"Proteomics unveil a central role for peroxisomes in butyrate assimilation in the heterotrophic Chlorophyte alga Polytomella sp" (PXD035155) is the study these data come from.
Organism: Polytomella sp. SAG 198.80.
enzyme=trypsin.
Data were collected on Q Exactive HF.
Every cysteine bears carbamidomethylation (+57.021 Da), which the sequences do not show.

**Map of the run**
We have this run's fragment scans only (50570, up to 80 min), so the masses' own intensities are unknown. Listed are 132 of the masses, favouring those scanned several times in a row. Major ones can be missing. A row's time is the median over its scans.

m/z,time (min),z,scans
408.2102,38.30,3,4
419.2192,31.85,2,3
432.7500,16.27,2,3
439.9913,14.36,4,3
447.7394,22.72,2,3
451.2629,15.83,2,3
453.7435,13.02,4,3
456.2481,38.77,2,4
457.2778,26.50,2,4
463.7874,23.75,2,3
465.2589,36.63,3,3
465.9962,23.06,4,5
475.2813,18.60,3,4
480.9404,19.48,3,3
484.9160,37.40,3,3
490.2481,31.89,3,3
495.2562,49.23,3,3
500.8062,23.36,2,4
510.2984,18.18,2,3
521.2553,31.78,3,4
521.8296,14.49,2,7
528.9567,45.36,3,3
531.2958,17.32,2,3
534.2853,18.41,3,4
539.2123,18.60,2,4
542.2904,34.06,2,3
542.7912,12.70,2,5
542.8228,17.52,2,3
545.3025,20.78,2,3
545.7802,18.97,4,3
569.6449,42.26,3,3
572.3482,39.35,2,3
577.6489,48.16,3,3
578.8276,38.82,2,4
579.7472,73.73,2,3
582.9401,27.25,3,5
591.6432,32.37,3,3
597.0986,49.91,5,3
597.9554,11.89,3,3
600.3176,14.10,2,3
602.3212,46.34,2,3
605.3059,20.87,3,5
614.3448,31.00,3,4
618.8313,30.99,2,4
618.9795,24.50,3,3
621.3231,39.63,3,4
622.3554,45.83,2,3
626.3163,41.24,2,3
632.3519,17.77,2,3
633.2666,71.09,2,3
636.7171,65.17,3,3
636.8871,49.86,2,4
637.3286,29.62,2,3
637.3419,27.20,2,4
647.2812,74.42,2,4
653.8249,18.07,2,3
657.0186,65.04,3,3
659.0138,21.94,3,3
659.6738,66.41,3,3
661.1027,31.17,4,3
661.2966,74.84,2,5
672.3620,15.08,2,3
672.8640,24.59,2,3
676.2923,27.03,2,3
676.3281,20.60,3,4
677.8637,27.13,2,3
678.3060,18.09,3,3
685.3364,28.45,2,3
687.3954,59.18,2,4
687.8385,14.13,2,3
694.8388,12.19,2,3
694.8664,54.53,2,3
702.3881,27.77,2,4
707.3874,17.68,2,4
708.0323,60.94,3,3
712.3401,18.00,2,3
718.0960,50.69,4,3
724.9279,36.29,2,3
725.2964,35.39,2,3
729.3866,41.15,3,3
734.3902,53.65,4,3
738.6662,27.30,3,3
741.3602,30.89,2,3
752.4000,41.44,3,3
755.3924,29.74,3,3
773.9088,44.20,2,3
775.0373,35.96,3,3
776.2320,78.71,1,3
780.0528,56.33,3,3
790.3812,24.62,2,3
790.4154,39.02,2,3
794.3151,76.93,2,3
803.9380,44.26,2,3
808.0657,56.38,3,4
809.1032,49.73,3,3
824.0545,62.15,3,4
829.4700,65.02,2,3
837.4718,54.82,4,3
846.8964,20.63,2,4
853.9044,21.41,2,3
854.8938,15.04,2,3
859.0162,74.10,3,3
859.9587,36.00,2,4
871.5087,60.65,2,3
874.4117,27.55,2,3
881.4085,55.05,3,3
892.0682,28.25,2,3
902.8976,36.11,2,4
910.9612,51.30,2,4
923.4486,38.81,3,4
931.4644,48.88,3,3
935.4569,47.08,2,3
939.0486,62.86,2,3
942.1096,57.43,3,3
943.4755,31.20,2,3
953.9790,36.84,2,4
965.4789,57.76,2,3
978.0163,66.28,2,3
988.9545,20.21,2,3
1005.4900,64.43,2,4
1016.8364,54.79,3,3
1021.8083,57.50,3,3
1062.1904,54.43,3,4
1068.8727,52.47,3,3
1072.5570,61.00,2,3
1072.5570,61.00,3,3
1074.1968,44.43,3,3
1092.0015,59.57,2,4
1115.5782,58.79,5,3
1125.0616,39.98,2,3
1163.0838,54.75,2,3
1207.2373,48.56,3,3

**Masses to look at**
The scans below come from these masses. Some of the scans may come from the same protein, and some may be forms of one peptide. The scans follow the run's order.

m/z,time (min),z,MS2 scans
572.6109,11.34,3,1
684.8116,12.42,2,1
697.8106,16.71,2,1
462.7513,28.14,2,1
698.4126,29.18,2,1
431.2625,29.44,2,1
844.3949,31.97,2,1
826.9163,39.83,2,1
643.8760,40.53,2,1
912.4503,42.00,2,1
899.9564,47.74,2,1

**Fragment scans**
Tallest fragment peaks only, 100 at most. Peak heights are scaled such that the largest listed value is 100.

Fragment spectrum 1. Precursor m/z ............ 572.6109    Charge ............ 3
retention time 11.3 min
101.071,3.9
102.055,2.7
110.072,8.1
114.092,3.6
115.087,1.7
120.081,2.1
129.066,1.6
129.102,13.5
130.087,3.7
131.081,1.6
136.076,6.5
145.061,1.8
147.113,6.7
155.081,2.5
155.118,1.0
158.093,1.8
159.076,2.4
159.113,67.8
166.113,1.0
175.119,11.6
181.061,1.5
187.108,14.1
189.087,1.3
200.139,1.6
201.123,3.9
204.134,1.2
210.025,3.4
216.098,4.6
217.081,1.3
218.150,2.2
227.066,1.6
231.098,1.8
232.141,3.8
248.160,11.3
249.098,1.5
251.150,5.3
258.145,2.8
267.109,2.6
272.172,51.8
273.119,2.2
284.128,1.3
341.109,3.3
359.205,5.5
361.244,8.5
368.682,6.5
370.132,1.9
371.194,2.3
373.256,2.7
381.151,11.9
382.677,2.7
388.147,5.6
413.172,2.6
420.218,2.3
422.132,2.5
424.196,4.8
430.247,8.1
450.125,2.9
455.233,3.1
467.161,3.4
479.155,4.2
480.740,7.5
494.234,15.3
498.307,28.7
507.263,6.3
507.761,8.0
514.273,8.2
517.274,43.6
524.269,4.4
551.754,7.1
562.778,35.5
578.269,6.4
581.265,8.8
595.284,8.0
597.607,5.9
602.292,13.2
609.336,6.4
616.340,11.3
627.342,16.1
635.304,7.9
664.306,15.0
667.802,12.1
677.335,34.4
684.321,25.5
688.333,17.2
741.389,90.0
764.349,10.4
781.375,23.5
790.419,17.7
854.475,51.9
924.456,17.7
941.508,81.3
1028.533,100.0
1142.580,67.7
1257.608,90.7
Proposed sequence: no reliable match

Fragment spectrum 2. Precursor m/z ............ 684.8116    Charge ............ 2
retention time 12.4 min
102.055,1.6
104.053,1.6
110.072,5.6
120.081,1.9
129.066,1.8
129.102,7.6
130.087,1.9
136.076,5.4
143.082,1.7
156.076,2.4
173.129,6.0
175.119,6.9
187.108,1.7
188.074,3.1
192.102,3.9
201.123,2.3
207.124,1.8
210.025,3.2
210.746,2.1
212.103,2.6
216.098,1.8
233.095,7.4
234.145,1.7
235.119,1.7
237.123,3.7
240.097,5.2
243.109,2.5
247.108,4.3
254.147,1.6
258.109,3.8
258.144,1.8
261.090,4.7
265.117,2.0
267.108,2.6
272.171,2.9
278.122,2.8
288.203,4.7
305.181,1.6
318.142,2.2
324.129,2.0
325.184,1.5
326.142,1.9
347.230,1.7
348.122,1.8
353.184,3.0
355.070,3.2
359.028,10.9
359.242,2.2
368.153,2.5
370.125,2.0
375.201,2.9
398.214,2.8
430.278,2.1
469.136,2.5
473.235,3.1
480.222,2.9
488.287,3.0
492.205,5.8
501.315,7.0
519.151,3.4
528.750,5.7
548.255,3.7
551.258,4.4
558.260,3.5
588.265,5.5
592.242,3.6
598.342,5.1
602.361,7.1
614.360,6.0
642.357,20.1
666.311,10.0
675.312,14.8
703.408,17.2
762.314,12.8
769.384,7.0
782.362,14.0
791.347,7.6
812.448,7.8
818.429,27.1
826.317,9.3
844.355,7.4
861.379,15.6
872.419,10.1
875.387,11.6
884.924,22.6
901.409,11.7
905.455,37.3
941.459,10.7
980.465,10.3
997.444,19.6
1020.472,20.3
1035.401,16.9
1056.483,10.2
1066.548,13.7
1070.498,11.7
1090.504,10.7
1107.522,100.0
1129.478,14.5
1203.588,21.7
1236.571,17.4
Proposed sequence: MESDSDTTAAALR via the M+1 peak, 0.99
Assignments: 1107.522 -> y11; 905.455 -> y9; 818.429 -> y8; 1236.571 -> y12; 703.408 -> y7; 675.312 -> precursor-H2O^2; 1090.504 -> y11-NH3; 233.095 -> a2; 602.361 -> y6; 501.315 -> y5; 175.119 -> y1; 288.203 -> y2; 261.090 -> b2; 359.242 -> y3; 430.278 -> y4; 348.122 -> b3; 102.055 -> imm. E; 104.053 -> imm. M

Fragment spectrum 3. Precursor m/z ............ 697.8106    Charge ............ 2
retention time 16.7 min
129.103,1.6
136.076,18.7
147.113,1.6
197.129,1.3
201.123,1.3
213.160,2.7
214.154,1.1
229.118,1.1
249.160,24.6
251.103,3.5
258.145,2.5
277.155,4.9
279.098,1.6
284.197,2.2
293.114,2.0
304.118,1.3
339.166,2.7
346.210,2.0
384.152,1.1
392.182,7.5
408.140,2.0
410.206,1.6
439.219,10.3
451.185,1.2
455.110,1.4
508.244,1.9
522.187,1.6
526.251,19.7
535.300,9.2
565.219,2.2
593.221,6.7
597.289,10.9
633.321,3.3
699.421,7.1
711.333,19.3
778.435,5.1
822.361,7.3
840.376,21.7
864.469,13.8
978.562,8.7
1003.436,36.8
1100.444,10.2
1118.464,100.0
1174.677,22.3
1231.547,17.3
Proposed sequence: YLDYENASYEK, 0.99
Assignments: 1118.464 -> y9; 1003.436 -> y8; 249.160 -> a2; 840.376 -> y7; 526.251 -> y4; 711.333 -> y6; 136.076 -> imm. Y; 1231.547 -> y10; 597.289 -> y5; 439.219 -> y3; 1100.444 -> y9-H2O; 392.182 -> b3; 822.361 -> y7-H2O; 277.155 -> b2; 251.103 -> int SY; 258.145 -> y2-H2O; 408.140 -> int DYE; 293.114 -> int YE; 508.244 -> y4-H2O; 279.098 -> int DY; 129.103 -> y1-H2O; 522.187 -> int DYEN; 147.113 -> y1; 201.123 -> int LD-CO; 451.185 -> int ASYE; 229.118 -> int LD

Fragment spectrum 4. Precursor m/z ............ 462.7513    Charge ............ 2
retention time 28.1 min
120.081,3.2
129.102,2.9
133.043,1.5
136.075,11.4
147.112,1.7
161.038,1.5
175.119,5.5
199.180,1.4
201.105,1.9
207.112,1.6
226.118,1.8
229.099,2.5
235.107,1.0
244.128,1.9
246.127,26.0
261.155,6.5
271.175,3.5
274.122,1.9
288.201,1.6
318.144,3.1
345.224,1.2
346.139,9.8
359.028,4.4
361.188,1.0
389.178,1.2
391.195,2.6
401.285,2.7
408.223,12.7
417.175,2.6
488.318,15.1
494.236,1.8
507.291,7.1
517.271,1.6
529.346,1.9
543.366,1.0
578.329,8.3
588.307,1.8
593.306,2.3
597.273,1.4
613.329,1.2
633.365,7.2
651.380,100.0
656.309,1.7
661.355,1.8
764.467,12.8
Proposed sequence: CIYSILR, 0.99
Assignments: 651.380 -> y5; 246.127 -> a2; 488.318 -> y4; 764.467 -> y6; 136.075 -> imm. Y; 633.365 -> y5-H2O; 175.119 -> y1; 271.175 -> y2-NH3; 401.285 -> y3; 274.122 -> b2; 288.201 -> y2; 133.043 -> a1

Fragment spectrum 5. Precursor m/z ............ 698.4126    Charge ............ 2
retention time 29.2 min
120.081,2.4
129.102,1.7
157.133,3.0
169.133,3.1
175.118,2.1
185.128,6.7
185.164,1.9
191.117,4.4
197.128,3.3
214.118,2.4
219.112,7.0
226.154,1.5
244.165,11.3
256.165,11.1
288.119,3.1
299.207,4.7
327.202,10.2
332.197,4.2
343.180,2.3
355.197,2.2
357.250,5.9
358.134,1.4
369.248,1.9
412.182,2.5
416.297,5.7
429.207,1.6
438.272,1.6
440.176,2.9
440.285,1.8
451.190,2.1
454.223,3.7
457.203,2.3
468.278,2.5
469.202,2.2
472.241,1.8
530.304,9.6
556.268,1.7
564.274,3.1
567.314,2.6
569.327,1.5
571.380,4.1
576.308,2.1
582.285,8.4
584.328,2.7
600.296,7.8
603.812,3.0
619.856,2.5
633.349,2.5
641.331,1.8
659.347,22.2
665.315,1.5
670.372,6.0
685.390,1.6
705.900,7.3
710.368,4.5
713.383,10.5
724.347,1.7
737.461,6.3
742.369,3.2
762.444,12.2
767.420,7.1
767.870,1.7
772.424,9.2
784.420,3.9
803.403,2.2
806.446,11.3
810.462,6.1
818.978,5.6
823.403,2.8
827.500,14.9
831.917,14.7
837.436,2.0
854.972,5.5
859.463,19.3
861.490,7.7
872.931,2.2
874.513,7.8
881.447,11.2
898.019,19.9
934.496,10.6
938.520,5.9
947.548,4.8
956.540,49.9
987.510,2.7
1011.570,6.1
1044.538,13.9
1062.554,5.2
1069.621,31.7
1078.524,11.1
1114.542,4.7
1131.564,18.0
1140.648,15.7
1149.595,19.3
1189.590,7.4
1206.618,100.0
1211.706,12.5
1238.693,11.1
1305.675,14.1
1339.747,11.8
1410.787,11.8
Proposed sequence: LAAAIEQQTLLPK, 0.99
Assignments: 956.540 -> y8; 1069.621 -> y9; 827.500 -> y7; 1211.706 -> y11; 244.165 -> y2; 256.165 -> b3; 327.202 -> b4; 185.128 -> b2; 810.462 -> y7-NH3; 938.520 -> y8-H2O; 357.250 -> y3; 299.207 -> a4; 571.380 -> y5; 157.133 -> a2; 214.118 -> int AAA; 440.285 -> b5; 129.102 -> y1-H2O; 569.327 -> b6; 226.154 -> y2-H2O
Likely interfering peptide: AFIVGADNVGSQQFQDIRK (3+), giving 219.112 -> b2; 332.197 -> b3; 416.297 -> y3; 806.446 -> y6; 1149.595 -> y9; 1206.618 -> y10

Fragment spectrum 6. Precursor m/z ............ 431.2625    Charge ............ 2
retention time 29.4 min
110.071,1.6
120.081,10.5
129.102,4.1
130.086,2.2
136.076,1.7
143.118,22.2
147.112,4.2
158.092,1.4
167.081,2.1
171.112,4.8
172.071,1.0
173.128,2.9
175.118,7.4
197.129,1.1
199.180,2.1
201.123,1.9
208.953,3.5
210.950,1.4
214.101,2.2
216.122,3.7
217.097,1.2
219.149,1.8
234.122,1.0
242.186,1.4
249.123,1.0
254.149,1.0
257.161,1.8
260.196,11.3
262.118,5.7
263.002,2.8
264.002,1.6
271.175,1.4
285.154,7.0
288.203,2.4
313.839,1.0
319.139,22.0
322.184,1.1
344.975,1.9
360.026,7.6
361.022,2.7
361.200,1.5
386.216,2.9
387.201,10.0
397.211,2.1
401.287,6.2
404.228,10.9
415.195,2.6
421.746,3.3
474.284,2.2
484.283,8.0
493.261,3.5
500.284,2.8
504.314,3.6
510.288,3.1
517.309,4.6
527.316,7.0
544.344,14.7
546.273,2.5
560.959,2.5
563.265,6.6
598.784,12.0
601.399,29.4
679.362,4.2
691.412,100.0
Proposed sequence: AVFNGLLK, 0.60
Assignments: 691.412 -> y6; 143.118 -> a2; 319.139 -> int FNG; 544.344 -> y5; 260.196 -> y2; 120.081 -> imm. F; 527.316 -> y5-NH3; 285.154 -> int NGL; 262.118 -> int FN; 171.112 -> b2; 147.112 -> y1; 129.102 -> y1-H2O; 415.195 -> b4-NH3; 130.086 -> y1-NH3; 242.186 -> y2-H2O; 172.071 -> int NG; 234.122 -> int FN-CO

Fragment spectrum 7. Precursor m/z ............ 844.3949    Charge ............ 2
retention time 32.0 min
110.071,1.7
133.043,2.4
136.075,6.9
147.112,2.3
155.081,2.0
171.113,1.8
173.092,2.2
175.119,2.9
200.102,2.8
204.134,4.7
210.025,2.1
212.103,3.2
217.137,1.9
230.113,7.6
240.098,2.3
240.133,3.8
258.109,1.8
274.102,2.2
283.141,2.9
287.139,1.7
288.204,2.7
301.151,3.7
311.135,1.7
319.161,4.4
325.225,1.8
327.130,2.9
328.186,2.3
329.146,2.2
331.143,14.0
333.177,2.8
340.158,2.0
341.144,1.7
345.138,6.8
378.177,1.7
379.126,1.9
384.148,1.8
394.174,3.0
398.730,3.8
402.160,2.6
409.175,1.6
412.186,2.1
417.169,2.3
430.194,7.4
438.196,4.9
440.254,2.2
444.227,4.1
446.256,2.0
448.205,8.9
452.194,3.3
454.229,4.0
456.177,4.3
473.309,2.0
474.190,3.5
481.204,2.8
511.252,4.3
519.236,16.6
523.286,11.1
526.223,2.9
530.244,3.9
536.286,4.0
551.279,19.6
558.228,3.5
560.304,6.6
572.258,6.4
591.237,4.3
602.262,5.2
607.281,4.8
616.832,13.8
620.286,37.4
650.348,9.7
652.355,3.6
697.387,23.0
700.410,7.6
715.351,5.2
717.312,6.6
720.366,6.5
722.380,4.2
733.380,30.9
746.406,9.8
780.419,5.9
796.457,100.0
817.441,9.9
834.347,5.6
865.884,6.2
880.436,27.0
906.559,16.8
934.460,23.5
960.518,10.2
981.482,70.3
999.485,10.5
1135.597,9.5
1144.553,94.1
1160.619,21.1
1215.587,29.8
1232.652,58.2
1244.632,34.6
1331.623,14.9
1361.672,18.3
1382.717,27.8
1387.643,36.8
Proposed sequence: AGATGDAYTFLTAEDGK, 0.99
Assignments: 1144.553 -> y10; 981.482 -> y9; 620.286 -> y6; 1387.643 -> y13; 733.380 -> y7; 1215.587 -> y11; 880.436 -> y8; 519.236 -> y5; 448.205 -> y4; 230.113 -> int GAT; 430.194 -> y4-H2O; 136.075 -> imm. Y; 345.138 -> int ATGD; 715.351 -> y7-H2O; 204.134 -> y2; 319.161 -> y3; 301.151 -> b4; 212.103 -> int GAT-H2O; 394.174 -> int YTF-H2O; 283.141 -> b4-H2O; 526.223 -> b7-H2O; 200.102 -> b3; 147.112 -> y1; 274.102 -> int TGD; 412.186 -> int YTF; 340.158 -> b5-H2O

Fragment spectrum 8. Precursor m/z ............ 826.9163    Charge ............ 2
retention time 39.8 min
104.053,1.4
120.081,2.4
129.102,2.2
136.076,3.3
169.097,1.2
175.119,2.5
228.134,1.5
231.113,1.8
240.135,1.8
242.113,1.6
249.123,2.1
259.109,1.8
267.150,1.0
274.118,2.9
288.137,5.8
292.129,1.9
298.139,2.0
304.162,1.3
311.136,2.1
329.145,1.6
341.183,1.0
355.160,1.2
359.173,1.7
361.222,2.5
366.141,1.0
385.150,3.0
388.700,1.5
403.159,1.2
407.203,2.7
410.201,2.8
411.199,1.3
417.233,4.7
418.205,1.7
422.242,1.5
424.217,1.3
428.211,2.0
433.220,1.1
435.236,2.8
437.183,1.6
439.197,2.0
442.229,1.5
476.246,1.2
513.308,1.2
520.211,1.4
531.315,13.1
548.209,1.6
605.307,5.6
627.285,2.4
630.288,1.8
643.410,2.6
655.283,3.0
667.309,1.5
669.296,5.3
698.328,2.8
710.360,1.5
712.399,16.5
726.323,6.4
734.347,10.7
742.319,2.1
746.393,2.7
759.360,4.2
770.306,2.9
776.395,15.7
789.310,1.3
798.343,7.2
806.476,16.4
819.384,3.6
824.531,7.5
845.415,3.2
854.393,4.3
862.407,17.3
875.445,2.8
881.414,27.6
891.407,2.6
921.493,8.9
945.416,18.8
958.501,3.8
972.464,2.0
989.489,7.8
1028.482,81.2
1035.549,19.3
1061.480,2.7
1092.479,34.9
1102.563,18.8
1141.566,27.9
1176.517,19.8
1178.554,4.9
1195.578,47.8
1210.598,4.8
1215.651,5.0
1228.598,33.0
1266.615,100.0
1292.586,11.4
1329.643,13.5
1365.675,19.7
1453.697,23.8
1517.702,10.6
Proposed sequence: VGMVACNDYLLLER, 0.90
Assignments: 1266.615 -> y10; 1195.578 -> y9; 1365.675 -> y11; 1035.549 -> y8; 806.476 -> y6; 921.493 -> y7; 288.137 -> b3; 1178.554 -> y9-NH3; 136.076 -> imm. Y; 643.410 -> y5; 175.119 -> y1; 129.102 -> a2; 359.173 -> int GMVA; 104.053 -> imm. M; 304.162 -> y2; 513.308 -> y4-NH3

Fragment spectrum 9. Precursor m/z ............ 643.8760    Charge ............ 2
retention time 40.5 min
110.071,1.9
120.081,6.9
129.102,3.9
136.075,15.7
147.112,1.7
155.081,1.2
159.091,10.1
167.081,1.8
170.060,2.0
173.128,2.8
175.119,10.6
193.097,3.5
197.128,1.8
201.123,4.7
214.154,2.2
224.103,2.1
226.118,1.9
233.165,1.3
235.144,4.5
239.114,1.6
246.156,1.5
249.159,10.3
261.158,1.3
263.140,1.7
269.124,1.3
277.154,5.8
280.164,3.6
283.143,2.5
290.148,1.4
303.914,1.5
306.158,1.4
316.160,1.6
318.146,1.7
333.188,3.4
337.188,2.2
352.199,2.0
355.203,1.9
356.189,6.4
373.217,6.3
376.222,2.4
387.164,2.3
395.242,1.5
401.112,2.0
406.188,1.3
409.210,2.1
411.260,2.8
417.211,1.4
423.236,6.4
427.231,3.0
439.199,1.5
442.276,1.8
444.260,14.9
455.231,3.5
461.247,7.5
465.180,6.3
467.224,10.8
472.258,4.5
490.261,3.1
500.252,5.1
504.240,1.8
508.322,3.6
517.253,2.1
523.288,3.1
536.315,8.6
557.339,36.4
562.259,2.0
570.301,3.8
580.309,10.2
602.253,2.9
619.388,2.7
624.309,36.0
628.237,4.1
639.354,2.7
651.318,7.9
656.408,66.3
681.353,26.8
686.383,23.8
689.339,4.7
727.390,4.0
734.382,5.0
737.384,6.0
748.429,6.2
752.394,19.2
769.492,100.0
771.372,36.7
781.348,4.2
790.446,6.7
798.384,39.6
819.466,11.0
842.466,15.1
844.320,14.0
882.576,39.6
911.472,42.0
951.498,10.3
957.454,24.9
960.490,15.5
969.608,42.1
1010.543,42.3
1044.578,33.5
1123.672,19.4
Proposed sequence: YGPSLLVLAPTR, 0.99
Assignments: 769.492 -> y7; 656.408 -> y6; 969.608 -> y9; 882.576 -> y8; 557.339 -> y5; 1123.672 -> y11; 136.075 -> imm. Y; 444.260 -> y4; 175.119 -> y1; 356.189 -> y3-NH3; 373.217 -> y3; 500.252 -> b5-H2O; 193.097 -> a2; 427.231 -> y4-NH3; 411.260 -> int PSLL; 387.164 -> b4-H2O; 318.146 -> b3; 290.148 -> a3

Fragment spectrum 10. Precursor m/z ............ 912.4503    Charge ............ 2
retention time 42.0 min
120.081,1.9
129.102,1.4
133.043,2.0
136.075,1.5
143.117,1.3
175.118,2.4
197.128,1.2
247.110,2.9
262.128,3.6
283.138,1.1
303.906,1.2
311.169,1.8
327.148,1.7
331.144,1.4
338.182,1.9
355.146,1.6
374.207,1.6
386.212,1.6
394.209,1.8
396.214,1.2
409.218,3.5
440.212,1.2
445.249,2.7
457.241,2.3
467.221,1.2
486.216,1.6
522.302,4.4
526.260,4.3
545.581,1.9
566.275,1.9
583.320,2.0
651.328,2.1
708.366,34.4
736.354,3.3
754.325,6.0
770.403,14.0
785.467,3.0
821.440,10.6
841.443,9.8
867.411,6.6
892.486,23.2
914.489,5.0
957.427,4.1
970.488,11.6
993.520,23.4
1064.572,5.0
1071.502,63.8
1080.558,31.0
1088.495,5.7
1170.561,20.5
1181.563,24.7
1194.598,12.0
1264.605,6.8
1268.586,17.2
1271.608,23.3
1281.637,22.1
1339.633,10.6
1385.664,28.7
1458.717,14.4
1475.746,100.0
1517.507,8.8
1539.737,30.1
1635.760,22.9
Proposed sequence: NGAPVNTVGFLSAEEYR, 0.99
Assignments: 1071.502 -> y9; 1385.664 -> y12; 1271.608 -> y11; 1635.760 -> y15-NH3; 1170.561 -> y10; 1339.633 -> b14-H2O; 867.411 -> y7; 754.325 -> y6; 736.354 -> b8-NH3; 175.118 -> y1; 120.081 -> imm. F; 338.182 -> y2; 311.169 -> int PVN; 136.075 -> imm. Y; 467.221 -> y3

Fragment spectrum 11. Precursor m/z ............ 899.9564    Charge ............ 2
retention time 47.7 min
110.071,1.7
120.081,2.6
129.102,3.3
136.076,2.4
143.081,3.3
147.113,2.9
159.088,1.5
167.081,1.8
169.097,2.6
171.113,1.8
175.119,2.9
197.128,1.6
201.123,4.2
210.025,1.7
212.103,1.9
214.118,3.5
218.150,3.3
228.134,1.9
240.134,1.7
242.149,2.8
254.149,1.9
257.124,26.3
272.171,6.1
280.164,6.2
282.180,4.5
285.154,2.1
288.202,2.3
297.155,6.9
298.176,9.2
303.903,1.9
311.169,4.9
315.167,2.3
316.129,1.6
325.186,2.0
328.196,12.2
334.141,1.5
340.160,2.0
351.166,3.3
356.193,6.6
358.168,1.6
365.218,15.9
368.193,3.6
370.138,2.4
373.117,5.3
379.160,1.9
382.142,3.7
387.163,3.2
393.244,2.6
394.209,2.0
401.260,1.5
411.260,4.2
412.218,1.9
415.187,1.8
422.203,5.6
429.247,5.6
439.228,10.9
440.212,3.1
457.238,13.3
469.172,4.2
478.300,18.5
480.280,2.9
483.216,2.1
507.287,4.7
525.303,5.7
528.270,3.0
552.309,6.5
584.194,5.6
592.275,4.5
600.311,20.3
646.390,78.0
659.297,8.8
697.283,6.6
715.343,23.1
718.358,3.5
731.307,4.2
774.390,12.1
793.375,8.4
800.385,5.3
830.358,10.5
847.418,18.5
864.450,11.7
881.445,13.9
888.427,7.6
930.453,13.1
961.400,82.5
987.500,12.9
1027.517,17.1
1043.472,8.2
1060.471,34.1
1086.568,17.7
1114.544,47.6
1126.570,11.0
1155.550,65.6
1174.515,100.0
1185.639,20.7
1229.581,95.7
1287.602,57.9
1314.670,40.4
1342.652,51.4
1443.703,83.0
Proposed sequence: AANVTIDSYW(diox)PALFAK, 0.90
Assignments: 1229.581 -> y10; 1443.703 -> y12; 646.390 -> y6; 1342.652 -> y11; 1114.544 -> y9; 257.124 -> b3; 478.300 -> y4; 847.418 -> y7-NH3; 1027.517 -> y8; 365.218 -> y3; 457.238 -> b5; 328.196 -> a4; 864.450 -> y7; 439.228 -> b5-H2O; 297.155 -> int NVT-H2O; 356.193 -> b4; 552.309 -> b6-H2O; 584.194 -> int DSYW(diox); 429.247 -> a5; 282.180 -> int PAL; 201.123 -> y2-NH3; 469.172 -> int SYW(diox); 214.118 -> int NV; 218.150 -> y2; 143.081 -> b2; 129.102 -> y1-H2O; 387.163 -> int W(diox)PA; 440.212 -> b5-NH3; 147.113 -> y1; 169.097 -> int PA; 120.081 -> imm. F; 136.076 -> imm. Y; 315.167 -> int NVT; 285.154 -> int ANV; 316.129 -> int W(diox)P

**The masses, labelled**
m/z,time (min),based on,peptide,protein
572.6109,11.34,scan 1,unknown,-
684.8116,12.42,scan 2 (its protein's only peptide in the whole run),MESDSDTTAAALR via the M+1 peak,C1q domain-containing protein (A0A7S0Y9C0) (rests on one peptide)
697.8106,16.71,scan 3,YLDYENASYEK,Farnesyl diphosphate synthase (A0A7S0UVJ1)
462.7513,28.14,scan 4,CIYSILR,Farnesyl diphosphate synthase (A0A7S0UVJ1)
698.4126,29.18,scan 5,LAAAIEQQTLLPK,Farnesyl diphosphate synthase (A0A7S0UVJ1)
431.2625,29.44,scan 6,AVFNGLLK (uncertain),"Farnesyl diphosphate synthase (A0A7S0UVJ1), if the peptide is right"
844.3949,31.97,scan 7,AGATGDAYTFLTAEDGK,RNA helicase (A0A7S0YC64)
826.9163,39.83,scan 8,VGMVACNDYLLLER,Farnesyl diphosphate synthase (A0A7S0UVJ1)
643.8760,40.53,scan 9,YGPSLLVLAPTR,RNA helicase (A0A7S0YC64)
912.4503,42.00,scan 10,NGAPVNTVGFLSAEEYR,RNA helicase (A0A7S0YC64)
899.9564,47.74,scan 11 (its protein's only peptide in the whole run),AANVTIDSYW(diox)PALFAK,60S acidic ribosomal protein P1 (A0A7S0VDF7) (rests on one peptide)

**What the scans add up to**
- Scans 3, 4, 5 and 8: 4 peptides of Farnesyl diphosphate synthase (PPAR00522_LOCUS9153, A0A7S0UVJ1, Polytomella parva). These scans cover residues 125-145 and 315-338 of its 353 residues. Scan 6 may belong here too.
- Scans 7, 9 and 10: 3 peptides of RNA helicase (PPAR00522_LOCUS8497, A0A7S0YC64, Polytomella parva). These scans cover residues 109-125, 213-224 and 482-498 of its 543 residues.